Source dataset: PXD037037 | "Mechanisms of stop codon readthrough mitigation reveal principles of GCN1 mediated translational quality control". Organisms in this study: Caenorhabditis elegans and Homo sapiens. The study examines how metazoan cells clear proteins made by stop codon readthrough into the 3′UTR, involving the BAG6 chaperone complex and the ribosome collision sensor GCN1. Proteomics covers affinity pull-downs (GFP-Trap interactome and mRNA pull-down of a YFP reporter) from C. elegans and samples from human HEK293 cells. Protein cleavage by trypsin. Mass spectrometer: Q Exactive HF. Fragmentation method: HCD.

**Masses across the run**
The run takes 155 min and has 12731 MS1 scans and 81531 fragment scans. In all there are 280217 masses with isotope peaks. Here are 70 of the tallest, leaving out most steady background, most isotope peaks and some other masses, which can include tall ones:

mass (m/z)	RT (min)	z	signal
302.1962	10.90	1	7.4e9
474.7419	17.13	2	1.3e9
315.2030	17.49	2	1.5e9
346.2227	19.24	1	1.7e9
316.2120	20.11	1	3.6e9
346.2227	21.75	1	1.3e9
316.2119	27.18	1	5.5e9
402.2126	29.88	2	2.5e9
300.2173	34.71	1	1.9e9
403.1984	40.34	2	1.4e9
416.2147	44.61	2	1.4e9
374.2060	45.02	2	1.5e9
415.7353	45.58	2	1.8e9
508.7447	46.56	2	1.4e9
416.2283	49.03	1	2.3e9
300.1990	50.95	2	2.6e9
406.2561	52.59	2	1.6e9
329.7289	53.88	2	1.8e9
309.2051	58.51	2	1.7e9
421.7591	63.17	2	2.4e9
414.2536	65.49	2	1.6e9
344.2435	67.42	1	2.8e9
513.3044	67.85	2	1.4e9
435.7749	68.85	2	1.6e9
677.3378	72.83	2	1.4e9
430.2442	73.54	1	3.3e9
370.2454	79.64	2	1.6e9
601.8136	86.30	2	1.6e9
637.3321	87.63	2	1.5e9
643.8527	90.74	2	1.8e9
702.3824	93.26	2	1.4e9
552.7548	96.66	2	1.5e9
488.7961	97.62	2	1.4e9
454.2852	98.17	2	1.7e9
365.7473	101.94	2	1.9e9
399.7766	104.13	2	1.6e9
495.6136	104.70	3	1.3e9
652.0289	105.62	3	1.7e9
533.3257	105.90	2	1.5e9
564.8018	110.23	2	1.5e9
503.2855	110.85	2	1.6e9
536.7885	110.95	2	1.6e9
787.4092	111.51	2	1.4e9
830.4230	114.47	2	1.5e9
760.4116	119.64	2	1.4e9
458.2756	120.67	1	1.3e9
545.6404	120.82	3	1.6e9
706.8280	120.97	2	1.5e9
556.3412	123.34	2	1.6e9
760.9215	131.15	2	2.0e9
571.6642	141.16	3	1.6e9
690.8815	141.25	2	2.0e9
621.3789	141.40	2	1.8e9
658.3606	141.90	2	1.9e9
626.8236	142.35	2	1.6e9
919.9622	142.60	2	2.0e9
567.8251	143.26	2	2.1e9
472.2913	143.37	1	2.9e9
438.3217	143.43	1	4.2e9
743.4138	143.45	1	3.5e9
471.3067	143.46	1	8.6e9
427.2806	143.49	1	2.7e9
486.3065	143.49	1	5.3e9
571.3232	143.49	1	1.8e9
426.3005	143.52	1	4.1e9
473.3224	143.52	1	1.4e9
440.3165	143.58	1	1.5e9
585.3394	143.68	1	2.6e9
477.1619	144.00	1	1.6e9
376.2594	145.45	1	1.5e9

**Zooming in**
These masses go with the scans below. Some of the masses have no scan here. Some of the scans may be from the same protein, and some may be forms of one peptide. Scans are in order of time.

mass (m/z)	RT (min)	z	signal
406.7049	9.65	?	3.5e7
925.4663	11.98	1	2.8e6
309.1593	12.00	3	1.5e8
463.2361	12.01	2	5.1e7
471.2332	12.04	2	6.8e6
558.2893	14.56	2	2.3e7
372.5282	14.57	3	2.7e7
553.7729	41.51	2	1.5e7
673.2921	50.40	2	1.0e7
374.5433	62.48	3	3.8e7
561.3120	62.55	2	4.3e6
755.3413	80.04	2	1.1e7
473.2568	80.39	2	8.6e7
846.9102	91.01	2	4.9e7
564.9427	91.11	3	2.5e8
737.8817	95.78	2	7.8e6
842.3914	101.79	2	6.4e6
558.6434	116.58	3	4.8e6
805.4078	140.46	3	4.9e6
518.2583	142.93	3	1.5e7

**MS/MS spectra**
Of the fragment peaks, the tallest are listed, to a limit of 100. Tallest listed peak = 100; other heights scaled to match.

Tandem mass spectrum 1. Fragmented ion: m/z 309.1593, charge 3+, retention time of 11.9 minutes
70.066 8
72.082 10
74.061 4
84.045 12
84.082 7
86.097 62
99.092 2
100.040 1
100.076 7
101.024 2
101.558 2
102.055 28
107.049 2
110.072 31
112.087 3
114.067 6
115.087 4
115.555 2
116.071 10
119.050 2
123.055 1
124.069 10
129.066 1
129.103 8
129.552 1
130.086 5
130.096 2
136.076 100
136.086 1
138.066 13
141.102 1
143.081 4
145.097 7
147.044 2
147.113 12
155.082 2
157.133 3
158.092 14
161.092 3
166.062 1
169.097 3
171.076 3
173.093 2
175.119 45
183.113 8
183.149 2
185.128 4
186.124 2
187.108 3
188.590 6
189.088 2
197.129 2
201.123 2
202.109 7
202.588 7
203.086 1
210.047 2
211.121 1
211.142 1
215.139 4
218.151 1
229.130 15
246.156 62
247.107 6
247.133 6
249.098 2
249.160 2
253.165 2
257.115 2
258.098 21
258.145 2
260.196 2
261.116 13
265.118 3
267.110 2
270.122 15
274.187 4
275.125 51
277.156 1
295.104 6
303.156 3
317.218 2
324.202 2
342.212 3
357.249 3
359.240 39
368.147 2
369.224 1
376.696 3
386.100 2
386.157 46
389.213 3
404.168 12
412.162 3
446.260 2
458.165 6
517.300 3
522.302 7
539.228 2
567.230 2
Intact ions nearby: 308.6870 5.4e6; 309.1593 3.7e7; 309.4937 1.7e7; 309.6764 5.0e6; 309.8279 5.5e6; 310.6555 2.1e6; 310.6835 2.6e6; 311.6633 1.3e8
Sequence: HHEYLAR
Probability correct: 95%
Protein: Small ribosomal subunit protein uS5 (rps-2, P51403)
What each peak is:
  84.045 E-18 immonium
  86.097 L/I immonium
  102.055 E immonium
  110.072 H immonium
  112.087 R-17 immonium
  136.076 Y immonium
  138.066 b2^2+
  157.133 internal-LA-28
  158.092 y1-17
  175.119 y1
  185.128 internal-LA
  202.588 b3^2+
  229.130 y2-17
  246.156 y2
  247.133 a2
  249.098 internal-HE-18
  249.160 internal-YL-28
  257.115 b2-18
  267.110 internal-HE
  275.125 b2
  277.156 internal-YL
  303.156 precursor-18^3+
  342.212 y3-17
  359.240 y3
  386.157 b3-18
  404.168 b3
  522.302 y4
  567.230 b4

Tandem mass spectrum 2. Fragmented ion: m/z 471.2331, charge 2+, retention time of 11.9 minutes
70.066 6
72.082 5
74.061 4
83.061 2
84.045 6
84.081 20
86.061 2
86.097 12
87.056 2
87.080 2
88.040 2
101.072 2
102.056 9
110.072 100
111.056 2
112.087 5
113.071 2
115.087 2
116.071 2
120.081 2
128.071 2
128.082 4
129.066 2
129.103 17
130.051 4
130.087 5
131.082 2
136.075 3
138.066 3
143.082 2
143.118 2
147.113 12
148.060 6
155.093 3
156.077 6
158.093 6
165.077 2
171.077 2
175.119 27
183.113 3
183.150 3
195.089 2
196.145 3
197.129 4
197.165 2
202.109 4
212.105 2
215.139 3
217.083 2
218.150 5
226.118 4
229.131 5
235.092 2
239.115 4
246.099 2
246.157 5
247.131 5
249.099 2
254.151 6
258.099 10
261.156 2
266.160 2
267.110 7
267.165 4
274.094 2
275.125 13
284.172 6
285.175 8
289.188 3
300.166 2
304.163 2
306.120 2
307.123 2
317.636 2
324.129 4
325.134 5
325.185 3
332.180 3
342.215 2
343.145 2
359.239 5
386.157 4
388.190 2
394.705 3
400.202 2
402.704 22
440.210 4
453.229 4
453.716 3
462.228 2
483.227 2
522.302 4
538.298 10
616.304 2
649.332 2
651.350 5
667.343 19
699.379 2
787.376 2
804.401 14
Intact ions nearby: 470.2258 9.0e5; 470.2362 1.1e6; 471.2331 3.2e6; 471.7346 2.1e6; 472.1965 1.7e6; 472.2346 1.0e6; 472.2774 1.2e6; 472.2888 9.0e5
Sequence: unassigned

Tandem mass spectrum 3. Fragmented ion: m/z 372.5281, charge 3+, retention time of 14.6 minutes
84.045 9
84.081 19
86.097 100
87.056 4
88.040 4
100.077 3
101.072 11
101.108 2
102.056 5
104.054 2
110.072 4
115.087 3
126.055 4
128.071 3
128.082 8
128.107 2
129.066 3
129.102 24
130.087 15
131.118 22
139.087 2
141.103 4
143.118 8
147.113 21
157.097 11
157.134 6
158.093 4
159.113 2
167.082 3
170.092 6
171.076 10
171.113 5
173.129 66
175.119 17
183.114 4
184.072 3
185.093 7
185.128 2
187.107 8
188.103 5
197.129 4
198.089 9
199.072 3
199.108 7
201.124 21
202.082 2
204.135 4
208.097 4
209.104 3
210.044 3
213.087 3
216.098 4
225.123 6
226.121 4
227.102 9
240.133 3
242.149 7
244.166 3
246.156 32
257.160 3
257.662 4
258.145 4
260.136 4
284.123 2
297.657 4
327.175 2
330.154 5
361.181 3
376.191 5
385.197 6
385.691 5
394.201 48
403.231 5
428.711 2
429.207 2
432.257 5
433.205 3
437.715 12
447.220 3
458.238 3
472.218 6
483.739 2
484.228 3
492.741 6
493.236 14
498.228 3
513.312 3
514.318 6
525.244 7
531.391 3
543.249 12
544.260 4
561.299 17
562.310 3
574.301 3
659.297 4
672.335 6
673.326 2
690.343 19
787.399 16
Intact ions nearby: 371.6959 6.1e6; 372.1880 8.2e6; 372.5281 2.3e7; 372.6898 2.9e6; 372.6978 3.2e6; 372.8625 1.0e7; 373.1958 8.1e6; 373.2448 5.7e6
Sequence: SIQPEEKER
Probability correct: 99%
Protein: L-aminoadipate-semialdehyde dehydrogenase-phosphopantetheinyl transferase (AASDHPPT, Q9NRN7, Homo sapiens)
What each peak is:
  84.045 E-18 immonium
  84.081 K-17 immonium
  86.097 L/I immonium
  101.072 Q immonium
  101.108 K immonium
  102.056 E immonium
  158.093 y1-17
  173.129 a2
  175.119 y1
  183.114 b2-18
  199.108 internal-PE-28
  201.124 b2
  226.121 internal-QP
  227.102 internal-PE
  240.133 internal-EK-18
  242.149 internal-IQ
  258.145 internal-EK
  385.197 y6-18^2+
  385.691 y6-17^2+
  394.201 y6^2+
  432.257 y3
  561.299 y4
  672.335 y5-18
  690.343 y5
  787.399 y6

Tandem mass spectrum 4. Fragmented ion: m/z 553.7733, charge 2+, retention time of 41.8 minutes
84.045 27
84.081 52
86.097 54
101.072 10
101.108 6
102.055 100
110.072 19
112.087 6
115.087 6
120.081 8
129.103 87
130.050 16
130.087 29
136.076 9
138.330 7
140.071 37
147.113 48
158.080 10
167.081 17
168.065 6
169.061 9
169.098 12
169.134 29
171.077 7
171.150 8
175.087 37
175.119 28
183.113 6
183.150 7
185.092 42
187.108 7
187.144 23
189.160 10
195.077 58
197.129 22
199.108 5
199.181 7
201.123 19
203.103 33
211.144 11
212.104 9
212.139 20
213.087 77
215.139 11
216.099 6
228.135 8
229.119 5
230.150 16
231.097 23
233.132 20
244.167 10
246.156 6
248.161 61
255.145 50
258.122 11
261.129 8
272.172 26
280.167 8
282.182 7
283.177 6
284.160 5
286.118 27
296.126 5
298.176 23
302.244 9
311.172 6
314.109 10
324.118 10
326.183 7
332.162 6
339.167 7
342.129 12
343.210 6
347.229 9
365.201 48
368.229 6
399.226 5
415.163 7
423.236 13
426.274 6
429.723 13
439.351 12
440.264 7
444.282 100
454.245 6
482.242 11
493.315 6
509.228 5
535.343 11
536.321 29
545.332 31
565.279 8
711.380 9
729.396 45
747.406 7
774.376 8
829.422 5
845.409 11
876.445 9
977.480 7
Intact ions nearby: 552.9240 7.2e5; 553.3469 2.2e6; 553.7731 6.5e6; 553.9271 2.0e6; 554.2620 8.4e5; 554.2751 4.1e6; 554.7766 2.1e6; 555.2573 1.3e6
Sequence: ETEW(+15.99)TPVTK
Probability correct: 90%
Protein: Small ribosomal subunit protein uS5 (rps-2, P51403)
What each peak is:
  84.045 E-18 immonium
  84.081 K-17 immonium
  101.108 K immonium
  102.055 a1
  129.103 y1-18
  130.087 y1-17
  147.113 y1
  203.103 a2
  213.087 b2-18
  230.150 y2-18
  231.097 b2
  248.161 y2
  280.167 internal-TPV-18
  298.176 internal-TPV
  342.129 b3-18
  347.229 y3
  365.201 y6-18^2+
  399.226 internal-TPVT
  426.274 y4-18
  429.723 y7-18^2+
  444.282 y4
  545.332 y5
  729.396 y6-18
  747.406 y6
  876.445 y7

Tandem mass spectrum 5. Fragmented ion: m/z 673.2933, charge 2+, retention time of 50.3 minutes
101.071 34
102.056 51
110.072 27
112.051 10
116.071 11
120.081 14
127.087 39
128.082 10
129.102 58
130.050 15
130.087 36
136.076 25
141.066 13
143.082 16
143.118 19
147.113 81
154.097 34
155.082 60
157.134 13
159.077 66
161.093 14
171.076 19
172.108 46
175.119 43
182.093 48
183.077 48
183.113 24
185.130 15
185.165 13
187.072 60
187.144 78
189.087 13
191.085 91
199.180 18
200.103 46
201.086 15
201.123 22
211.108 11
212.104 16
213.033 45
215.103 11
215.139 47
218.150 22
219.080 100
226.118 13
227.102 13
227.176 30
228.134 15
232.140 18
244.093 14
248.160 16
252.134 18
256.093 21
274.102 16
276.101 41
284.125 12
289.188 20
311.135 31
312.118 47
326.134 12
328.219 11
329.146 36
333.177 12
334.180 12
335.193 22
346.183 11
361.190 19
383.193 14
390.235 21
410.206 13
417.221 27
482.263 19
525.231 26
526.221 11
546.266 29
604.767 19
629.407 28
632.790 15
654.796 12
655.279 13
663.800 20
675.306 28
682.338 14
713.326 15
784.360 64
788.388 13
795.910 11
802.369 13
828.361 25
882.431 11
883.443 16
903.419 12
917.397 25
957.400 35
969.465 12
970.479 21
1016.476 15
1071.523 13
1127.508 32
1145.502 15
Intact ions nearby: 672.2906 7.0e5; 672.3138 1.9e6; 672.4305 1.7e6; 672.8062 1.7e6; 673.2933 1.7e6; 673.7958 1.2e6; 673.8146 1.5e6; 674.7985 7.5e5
Sequence: M(+15.99)AGIEDC(+57.02)YTAAK
Probability correct: 99%
Protein: Small ribosomal subunit protein uS5 (rps-2, P51403)
What each peak is:
  102.056 E immonium
  129.102 y1-18
  130.087 y1-17
  136.076 Y immonium
  147.113 y1
  155.082 b2-64
  191.085 a2
  201.123 y2-17
  212.104 b3-64
  218.150 y2
  219.080 b2
  276.101 b3
  289.188 y3
  390.235 y4
  713.326 y6
  828.361 y7
  957.400 y8
  1127.508 y10

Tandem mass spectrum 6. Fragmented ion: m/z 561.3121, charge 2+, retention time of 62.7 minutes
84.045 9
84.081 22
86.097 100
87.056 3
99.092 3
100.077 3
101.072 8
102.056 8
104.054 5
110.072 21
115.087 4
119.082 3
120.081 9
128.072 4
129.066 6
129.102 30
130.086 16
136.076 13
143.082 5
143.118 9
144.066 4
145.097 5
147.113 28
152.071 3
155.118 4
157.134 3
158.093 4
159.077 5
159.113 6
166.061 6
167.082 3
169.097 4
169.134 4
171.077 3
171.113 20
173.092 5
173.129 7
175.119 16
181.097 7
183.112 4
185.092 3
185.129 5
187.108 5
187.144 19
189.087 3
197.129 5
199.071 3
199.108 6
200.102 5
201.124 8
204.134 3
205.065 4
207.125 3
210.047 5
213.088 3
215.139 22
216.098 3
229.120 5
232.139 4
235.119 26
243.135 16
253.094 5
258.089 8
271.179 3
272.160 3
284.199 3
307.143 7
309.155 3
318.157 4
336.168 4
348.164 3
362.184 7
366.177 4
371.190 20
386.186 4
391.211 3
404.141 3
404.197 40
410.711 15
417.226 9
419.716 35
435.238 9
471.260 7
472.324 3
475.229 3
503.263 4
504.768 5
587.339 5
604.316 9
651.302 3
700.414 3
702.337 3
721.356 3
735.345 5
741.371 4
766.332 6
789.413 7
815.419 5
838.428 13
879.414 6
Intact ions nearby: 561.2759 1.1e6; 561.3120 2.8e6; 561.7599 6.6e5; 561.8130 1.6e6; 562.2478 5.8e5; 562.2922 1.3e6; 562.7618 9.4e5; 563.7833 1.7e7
Sequence: IGLPHTVPC(+57.02)K
Probability correct: 99%
Protein: Small ribosomal subunit protein uS5 (rps-2, P51403)
What each peak is:
  84.081 K-17 immonium
  86.097 L/I immonium
  110.072 H immonium
  129.102 y1-18
  130.086 y1-17
  143.118 a2
  147.113 y1
  169.134 internal-VP-28
  171.113 b2
  173.129 internal-TV-28
  183.112 internal-TV-18
  197.129 internal-VP
  201.124 internal-TV
  207.125 internal-PH-28
  235.119 internal-PH
  258.089 internal-PC(+57.02)
  284.199 b3
  307.143 y2
  318.157 internal-PHT-18
  336.168 internal-PHT
  362.184 y6-18^2+
  371.190 y6^2+
  386.186 y3-18
  404.197 y3
  410.711 y7-18^2+
  419.716 y7^2+
  435.238 internal-PHTV
  503.263 y4
  504.768 y9^2+
  604.316 y5
  700.414 b7-18
  741.371 y6
  838.428 y7

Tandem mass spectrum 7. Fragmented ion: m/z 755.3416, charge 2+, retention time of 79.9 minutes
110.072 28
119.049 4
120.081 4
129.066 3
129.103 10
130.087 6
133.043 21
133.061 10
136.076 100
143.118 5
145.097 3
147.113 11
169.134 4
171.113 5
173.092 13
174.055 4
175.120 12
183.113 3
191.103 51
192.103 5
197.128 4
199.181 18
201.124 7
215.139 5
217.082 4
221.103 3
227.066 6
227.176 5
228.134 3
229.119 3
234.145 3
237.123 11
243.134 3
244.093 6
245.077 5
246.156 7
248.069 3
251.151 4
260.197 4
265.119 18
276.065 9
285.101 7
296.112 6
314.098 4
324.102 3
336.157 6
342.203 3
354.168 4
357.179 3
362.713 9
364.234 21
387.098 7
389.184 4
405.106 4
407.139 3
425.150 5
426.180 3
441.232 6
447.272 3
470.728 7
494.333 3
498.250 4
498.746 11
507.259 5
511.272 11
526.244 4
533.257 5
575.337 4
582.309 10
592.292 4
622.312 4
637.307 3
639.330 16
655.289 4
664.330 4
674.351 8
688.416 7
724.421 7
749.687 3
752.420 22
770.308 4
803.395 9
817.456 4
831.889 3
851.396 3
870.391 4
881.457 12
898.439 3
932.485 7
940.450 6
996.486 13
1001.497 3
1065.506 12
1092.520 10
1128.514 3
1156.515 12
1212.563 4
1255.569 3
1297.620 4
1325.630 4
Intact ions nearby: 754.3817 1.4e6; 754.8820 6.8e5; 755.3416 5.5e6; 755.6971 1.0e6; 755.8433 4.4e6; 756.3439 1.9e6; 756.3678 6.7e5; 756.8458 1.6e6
Sequence: LLHM(+15.99)AGIEDC(+57.02)YTA
Probability correct: 99%
Protein: Small ribosomal subunit protein uS5 (rps-2, P51403)
What each peak is:
  110.072 H immonium
  129.066 internal-AG
  133.043 C(cam) immonium
  136.076 Y immonium
  143.118 internal-GI-28
  171.113 internal-GI
  173.092 y2-18
  191.103 y2
  199.181 a2
  215.139 internal-IE-28
  217.082 internal-ED-28
  227.066 internal-ED-18
  227.176 b2
  237.123 internal-YT-28
  243.134 internal-IE
  245.077 internal-ED
  248.069 internal-DC(+57.02)-28
  251.151 internal-LH
  265.119 internal-YT
  276.065 internal-DC(+57.02)
  285.101 internal-HM(+15.99)
  324.102 internal-C(+57.02)Y
  336.157 y3-18
  354.168 y3
  364.234 b3
  387.098 internal-EDC(+57.02)-18
  389.184 internal-M(+15.99)AGI
  405.106 internal-EDC(+57.02)
  407.139 internal-C(+57.02)YT-18
  425.150 internal-C(+57.02)YT
  441.232 b8^2+
  447.272 b4-64
  498.746 b9^2+
  511.272 b4
  582.309 b5
  639.330 b6
  688.416 b7-64
  724.421 a7
  752.420 b7
  817.456 b8-64
  881.457 b8
  932.485 b9-64
  996.486 b9
  1092.520 b10-64
  1128.514 a10
  1156.515 b10

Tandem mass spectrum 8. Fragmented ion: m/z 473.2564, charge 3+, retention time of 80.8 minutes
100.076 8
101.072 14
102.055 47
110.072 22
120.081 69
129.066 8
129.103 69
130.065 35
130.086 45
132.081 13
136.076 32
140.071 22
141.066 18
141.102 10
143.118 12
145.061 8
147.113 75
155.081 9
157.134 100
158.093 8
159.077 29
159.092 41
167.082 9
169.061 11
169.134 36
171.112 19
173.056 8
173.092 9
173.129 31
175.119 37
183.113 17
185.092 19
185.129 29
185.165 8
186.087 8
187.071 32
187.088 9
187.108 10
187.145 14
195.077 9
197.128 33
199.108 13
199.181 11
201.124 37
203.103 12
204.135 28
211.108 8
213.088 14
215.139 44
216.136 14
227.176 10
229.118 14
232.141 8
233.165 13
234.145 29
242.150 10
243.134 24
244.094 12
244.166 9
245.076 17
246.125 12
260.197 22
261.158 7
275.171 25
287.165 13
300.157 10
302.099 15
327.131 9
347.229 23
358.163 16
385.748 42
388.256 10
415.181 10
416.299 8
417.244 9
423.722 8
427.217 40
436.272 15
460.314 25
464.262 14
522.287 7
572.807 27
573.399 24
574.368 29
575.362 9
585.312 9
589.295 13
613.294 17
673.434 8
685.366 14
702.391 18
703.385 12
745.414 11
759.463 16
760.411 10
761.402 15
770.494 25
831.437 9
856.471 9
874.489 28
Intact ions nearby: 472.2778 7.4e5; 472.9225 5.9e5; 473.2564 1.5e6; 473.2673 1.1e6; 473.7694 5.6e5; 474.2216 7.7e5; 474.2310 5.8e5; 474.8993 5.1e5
Sequence: ETEWTPVTKLGR at M+1
Probability correct: 85%
Other candidates: other (prob. 15%)
Protein: Small ribosomal subunit protein uS5 (rps-2, P51403)
What each peak is:
  102.055 a1
  158.093 y1-17
  159.092 W immonium
  175.119 y1
  203.103 a2
  213.088 b2-18
  232.141 y2
  385.748 y7^2+
  436.272 y8^2+
  574.368 y5
  673.434 y6
  770.494 y7

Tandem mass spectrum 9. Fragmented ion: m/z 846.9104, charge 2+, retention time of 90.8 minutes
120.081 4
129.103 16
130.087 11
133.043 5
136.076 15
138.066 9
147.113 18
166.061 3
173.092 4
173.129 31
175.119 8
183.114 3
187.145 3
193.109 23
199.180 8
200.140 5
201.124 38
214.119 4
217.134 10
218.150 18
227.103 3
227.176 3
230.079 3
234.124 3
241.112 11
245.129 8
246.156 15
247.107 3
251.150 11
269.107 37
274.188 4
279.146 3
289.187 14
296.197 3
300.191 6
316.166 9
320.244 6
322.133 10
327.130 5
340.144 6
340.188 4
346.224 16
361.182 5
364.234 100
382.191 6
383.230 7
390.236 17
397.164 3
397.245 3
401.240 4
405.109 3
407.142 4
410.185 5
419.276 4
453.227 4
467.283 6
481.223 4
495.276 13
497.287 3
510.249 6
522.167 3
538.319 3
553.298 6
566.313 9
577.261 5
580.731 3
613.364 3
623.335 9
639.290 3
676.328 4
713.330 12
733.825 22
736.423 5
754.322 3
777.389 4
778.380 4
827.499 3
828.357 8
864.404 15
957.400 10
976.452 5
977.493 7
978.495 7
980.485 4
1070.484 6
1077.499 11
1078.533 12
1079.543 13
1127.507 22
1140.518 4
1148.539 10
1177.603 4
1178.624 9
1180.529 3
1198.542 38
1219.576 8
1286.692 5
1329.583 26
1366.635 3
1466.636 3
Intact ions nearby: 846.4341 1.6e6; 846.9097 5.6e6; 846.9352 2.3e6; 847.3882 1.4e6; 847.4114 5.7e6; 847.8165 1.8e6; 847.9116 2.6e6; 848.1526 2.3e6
Against scan 5, this peptide measures about 347.23 Da heavier. The peaks in common include that scan's y1, y2, y3, y4, y6, y7, y8 and y10. Shifted by that mass: that scan's b2 to 566.313 (b5 here), b3 to 623.335 (b6 here).
Sequence: LLHMAGIEDC(+57.02)YTAAK
Probability correct: 99%
Protein: Small ribosomal subunit protein uS5 (rps-2, P51403)
What each peak is:
  129.103 y1-18
  130.087 y1-17
  133.043 C(cam) immonium
  136.076 Y immonium
  147.113 y1
  173.092 internal-TA
  199.180 a2
  200.140 y2-18
  201.124 y2-17
  218.150 y2
  227.176 b2
  241.112 internal-HM-28
  251.150 internal-LH
  269.107 internal-HM
  289.187 y3
  340.144 internal-HMA
  346.224 b3-18
  364.234 b3
  382.191 internal-LHM
  390.236 y4
  397.164 internal-HMAG
  405.109 internal-EDC(+57.02)
  453.227 internal-LHMA
  467.283 a4
  495.276 b4
  538.319 a5
  553.298 y5
  566.313 b5
  623.335 b6
  713.330 y6
  733.825 y13^2+
  736.423 b7
  828.357 y7
  957.400 y8
  980.485 b9
  1070.484 y9
  1127.507 y10
  1140.518 b10
  1180.529 y11-18
  1198.542 y11
  1329.583 y12
  1466.636 y13

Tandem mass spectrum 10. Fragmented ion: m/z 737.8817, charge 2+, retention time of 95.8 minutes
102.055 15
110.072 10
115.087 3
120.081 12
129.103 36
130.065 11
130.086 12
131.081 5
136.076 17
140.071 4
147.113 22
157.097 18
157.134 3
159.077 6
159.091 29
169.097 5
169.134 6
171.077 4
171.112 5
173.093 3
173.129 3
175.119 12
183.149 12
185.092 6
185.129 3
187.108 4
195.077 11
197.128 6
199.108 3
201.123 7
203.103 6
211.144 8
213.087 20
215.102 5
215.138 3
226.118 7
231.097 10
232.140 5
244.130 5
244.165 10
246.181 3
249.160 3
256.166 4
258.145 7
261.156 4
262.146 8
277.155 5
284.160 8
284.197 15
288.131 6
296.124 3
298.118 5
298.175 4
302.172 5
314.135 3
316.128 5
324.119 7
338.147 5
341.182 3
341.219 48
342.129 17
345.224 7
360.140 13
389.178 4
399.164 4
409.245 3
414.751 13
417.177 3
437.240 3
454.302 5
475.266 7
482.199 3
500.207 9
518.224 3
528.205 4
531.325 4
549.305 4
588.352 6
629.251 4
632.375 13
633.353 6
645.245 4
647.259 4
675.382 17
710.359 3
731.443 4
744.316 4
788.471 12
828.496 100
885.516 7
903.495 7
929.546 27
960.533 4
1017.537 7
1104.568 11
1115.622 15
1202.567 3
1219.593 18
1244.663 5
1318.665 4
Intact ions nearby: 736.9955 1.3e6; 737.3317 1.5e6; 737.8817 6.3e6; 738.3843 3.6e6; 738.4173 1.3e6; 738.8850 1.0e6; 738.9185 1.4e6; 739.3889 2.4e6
Relative to scan 4, this peptide measures about 368.22 Da heavier. The peaks in common include scan 4's b2. Shifted by that mass: scan 4's y6 to 1115.622 (y9 here), y7 to 1244.663 (y10 here).
Sequence: ETEWTPVTK(+58.01)LGR
Probability correct: 75%
Other candidates: other (prob. 25%)
Protein: Small ribosomal subunit protein uS5 (rps-2, P51403), if the peptide is right
What each peak is:
  102.055 a1
  159.091 W immonium
  175.119 y1
  203.103 a2
  213.087 b2-18
  231.097 b2
  232.140 y2
  298.175 internal-TPV
  342.129 b3-18
  345.224 y3
  360.140 b3
  399.164 internal-TEW-18
  414.751 y7^2+
  417.177 internal-TEW
  518.224 internal-TEWT
  528.205 b4-18
  531.325 y4
  549.305 y9-18^2+
  629.251 b5-18
  632.375 y5
  731.443 y6
  744.316 b6
  828.496 y7
  929.546 y8
  1115.622 y9
  1244.663 y10

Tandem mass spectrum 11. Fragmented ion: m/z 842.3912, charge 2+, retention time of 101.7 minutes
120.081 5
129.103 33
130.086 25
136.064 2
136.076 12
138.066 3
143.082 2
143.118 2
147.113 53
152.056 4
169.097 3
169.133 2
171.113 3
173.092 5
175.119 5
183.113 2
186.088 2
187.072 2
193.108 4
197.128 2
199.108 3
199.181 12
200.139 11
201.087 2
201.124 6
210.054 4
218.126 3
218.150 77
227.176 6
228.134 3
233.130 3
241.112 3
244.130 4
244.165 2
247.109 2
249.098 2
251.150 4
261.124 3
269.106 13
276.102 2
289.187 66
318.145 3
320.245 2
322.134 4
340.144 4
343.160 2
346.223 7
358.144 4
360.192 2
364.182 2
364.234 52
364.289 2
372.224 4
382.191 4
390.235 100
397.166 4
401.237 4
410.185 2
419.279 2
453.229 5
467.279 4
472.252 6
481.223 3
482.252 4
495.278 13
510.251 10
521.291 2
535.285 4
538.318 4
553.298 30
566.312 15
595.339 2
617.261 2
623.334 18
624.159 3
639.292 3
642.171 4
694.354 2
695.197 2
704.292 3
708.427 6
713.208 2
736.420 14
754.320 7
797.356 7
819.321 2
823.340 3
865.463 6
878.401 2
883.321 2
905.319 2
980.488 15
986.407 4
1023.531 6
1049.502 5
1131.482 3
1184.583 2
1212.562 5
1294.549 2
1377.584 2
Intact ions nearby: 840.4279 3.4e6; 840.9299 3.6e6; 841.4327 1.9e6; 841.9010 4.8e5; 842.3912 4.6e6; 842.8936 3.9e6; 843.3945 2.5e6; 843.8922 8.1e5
Against scan 9, this peptide measures about 9.04 Da lighter. Recurring here: scan 9's b6, b7, b9, y1, y2, y3, y4 and y5. Moved by the same mass: scan 9's b10 to 1131.482, y6 to 704.292, y7 to 819.321.
Sequence: LLHMAGIEDC(+47.98)YTAAK
Probability correct: 90%
Protein: Small ribosomal subunit protein uS5 (rps-2, P51403)
What each peak is:
  129.103 y1-18
  130.086 y1-17
  136.076 Y immonium
  143.082 internal-AA
  143.118 internal-GI-28
  147.113 y1
  171.113 internal-GI
  173.092 internal-TA
  199.181 a2
  200.139 y2-18
  201.124 y2-17
  218.150 y2
  227.176 b2
  241.112 internal-HM-28
  244.130 internal-TAA
  251.150 internal-LH
  269.106 internal-HM
  289.187 y3
  340.144 internal-HMA
  346.223 b3-18
  364.234 b3
  372.224 y4-18
  382.191 internal-LHM
  390.235 y4
  397.166 internal-HMAG
  453.229 internal-LHMA
  467.279 a4
  495.278 b4
  535.285 y5-18
  538.318 a5
  553.298 y5
  566.312 b5
  595.339 a6
  623.334 b6
  704.292 y6
  708.427 a7
  736.420 b7
  819.321 y7
  865.463 b8
  980.488 b9
  1131.482 b10
  1294.549 b11
  1377.584 b12-18

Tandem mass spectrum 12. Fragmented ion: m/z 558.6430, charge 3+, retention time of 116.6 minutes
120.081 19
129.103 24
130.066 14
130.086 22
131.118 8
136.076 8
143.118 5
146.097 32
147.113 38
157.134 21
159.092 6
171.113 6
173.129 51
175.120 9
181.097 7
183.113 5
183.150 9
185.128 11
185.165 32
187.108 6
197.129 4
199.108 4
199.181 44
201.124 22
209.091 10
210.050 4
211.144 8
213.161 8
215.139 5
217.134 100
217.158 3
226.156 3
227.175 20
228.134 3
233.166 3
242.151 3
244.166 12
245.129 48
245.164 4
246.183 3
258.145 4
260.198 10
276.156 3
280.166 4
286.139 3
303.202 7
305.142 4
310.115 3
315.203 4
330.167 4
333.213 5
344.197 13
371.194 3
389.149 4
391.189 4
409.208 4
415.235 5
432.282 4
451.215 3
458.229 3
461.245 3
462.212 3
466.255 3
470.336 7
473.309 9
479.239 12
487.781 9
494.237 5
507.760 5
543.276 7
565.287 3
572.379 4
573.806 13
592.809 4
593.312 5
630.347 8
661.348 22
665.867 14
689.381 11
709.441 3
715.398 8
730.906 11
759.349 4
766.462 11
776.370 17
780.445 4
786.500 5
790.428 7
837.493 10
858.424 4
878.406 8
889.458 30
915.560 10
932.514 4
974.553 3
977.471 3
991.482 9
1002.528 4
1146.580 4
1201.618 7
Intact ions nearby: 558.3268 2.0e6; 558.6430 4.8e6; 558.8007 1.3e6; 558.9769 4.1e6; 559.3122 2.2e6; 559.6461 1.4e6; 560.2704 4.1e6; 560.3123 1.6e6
Sequence: (+26.02)-AFVAIGDHAGHVGLGVK
Probability correct: 85%
Other candidates: other (prob. 15%)
Protein: Small ribosomal subunit protein uS5 (rps-2, P51403)
What each peak is:
  120.081 F immonium
  129.103 y1-18
  130.086 y1-17
  147.113 y1
  217.134 a2
  228.134 internal-GLG
  242.151 internal-AIG
  245.129 b2
  246.183 y2
  286.139 internal-IGD
  303.202 y3
  310.115 internal-GDH
  344.197 b3
  415.235 b4
  473.309 y5
  487.781 y10^2+
  565.287 y12-17^2+
  572.379 y6
  573.806 y12^2+
  630.347 y13^2+
  665.867 y14^2+
  709.441 y7
  715.398 y15^2+
  766.462 y8
  837.493 y9
  974.553 y10
  1201.618 b12

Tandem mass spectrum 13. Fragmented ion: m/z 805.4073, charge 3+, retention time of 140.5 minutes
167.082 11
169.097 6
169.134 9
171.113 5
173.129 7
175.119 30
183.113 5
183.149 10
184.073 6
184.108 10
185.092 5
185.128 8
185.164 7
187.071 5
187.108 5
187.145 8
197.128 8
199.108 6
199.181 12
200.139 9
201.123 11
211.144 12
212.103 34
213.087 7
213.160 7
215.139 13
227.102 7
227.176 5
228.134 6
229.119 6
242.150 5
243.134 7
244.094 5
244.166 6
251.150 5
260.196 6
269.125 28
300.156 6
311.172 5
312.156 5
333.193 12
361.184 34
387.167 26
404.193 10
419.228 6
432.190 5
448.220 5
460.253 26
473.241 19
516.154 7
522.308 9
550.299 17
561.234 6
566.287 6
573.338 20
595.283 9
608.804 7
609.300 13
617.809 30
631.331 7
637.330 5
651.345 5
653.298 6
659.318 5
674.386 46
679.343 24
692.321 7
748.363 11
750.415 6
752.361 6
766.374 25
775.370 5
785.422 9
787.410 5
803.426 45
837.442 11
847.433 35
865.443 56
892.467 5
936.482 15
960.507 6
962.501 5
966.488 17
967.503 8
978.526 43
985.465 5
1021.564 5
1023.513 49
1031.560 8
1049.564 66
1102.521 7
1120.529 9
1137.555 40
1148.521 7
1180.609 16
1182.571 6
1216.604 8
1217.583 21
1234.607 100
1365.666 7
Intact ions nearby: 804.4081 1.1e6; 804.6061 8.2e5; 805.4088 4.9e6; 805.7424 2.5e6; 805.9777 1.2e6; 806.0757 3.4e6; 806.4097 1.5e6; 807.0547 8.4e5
Sequence: LADLHESVLAMPNGYETLVGER
Probability correct: 99%
Protein: Iron-sulfur clusters transporter ABCB7, mitochondrial (abtm-1, G4SRS5)
What each peak is:
  169.097 internal-SV-18
  175.119 y1
  184.108 internal-PN-28
  185.128 b2
  185.164 internal-VL-28
  187.071 internal-AD
  187.108 internal-SV
  187.145 internal-TL-28
  197.128 internal-TL-18
  201.123 internal-DL-28
  212.103 internal-PN
  213.160 internal-VL
  215.139 internal-TL
  229.119 internal-DL
  251.150 internal-LH
  269.125 internal-PNG
  300.156 b3
  361.184 y3
  432.190 internal-PNGY
  460.253 y4
  522.308 a5
  550.299 b5
  561.234 internal-PNGYE
  573.338 y5
  608.804 y11-18^2+
  609.300 y11-17^2+
  617.809 y11^2+
  651.345 a6
  674.386 y6
  679.343 b6
  748.363 b7-18
  766.374 b7
  785.422 y7-18
  803.426 y7
  837.442 a8
  847.433 b8-18
  865.443 b8
  966.488 y8
  978.526 b9
  1021.564 a10
  1023.513 y9
  1031.560 b10-18
  1049.564 b10
  1137.555 y10
  1180.609 b11
  1216.604 y11-18
  1217.583 y11-17
  1234.607 y11

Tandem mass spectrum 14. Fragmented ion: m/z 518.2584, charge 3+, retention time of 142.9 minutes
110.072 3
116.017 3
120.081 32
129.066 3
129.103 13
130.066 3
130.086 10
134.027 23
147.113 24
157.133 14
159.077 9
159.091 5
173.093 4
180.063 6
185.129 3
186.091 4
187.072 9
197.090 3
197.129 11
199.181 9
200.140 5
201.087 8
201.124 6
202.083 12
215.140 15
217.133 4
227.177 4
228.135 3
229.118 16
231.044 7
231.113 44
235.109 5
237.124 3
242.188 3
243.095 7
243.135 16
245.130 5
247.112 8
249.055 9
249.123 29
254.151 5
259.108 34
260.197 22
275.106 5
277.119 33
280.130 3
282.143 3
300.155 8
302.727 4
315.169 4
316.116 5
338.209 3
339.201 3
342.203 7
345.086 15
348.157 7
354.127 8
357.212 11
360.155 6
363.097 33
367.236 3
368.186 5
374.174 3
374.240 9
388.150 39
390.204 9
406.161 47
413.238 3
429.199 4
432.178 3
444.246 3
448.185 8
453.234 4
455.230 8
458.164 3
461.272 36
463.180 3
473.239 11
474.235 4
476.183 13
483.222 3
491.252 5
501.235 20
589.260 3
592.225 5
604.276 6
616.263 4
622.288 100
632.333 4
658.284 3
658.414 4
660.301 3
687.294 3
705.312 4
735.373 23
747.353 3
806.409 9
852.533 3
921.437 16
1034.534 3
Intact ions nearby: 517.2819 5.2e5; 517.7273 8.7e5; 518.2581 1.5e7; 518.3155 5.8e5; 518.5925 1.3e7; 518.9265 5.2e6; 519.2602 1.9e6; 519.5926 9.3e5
Sequence: EFEIIDALC(+57.02)SN(+0.98)LK
Probability correct: 55%
Other candidates: other (prob. 45%)
Protein: Small ribosomal subunit protein uS5 (rps-2, P51403), if the peptide is right
What each peak is:
  120.081 F immonium
  129.103 y1-18
  130.086 y1-17
  147.113 y1
  157.133 internal-AL-28
  159.077 internal-DA-28
  185.129 internal-AL
  187.072 internal-DA
  199.181 internal-II-28
  201.124 internal-ID-28
  215.140 internal-EI-28
  227.177 internal-II
  229.118 internal-ID
  242.188 y2-18
  243.135 internal-EI
  249.123 a2
  259.108 b2-18
  260.197 y2
  277.119 b2
  300.155 internal-IDA
  342.203 internal-IID
  345.086 internal-C(+57.02)SN(+0.98)-18
  357.212 y3-18
  363.097 internal-C(+57.02)SN(+0.98)
  368.186 y6^2+
  388.150 b3-18
  390.204 internal-FEI
  406.161 b3
  413.238 internal-IIDA
  444.246 y4-18
  476.183 internal-LC(+57.02)SN(+0.98)
  501.235 b4-18
  604.276 y5-18
  622.288 y5
  632.333 b5
  735.373 y6
  747.353 b6
  806.409 y7
  921.437 y8

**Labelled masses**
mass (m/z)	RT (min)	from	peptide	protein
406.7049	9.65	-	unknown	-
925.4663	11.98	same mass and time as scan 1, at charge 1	HHEYLAR	rps-2
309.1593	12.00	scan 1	HHEYLAR	rps-2
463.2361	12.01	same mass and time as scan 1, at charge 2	HHEYLAR	rps-2
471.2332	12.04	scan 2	unknown	-
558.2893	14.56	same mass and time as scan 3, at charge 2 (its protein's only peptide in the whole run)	SIQPEEKER	AASDHPPT (rests on one peptide)
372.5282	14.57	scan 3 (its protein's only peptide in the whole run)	SIQPEEKER	AASDHPPT (rests on one peptide)
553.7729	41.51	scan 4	ETEW(+15.99)TPVTK	rps-2
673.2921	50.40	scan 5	M(+15.99)AGIEDC(+57.02)YTAAK	rps-2
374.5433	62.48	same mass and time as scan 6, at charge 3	IGLPHTVPC(+57.02)K	rps-2
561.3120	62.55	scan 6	IGLPHTVPC(+57.02)K	rps-2
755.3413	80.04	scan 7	LLHM(+15.99)AGIEDC(+57.02)YTA	rps-2
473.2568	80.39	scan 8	ETEWTPVTKLGR at M+1	rps-2
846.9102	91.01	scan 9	LLHMAGIEDC(+57.02)YTAAK	rps-2
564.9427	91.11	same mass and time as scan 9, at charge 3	LLHMAGIEDC(+57.02)YTAAK	rps-2
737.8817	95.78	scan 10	ETEWTPVTK(+58.01)LGR (uncertain)	rps-2, if the peptide is right
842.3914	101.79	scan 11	LLHMAGIEDC(+47.98)YTAAK	rps-2
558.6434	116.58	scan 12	(+26.02)-AFVAIGDHAGHVGLGVK	rps-2
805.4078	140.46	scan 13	LADLHESVLAMPNGYETLVGER	abtm-1
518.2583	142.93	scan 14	EFEIIDALC(+57.02)SN(+0.98)LK (uncertain)	rps-2, if the peptide is right

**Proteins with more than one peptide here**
- Scans 1, 4, 5, 6, 7, 8, 9, 11 and 12: 8 peptides of Small ribosomal subunit protein uS5 (rps-2, P51403). These scans cover residues 54-65, 122-138, 170-179, 209-223 and 265-271 of its 272 residues. Scans 10 and 14 may belong here too.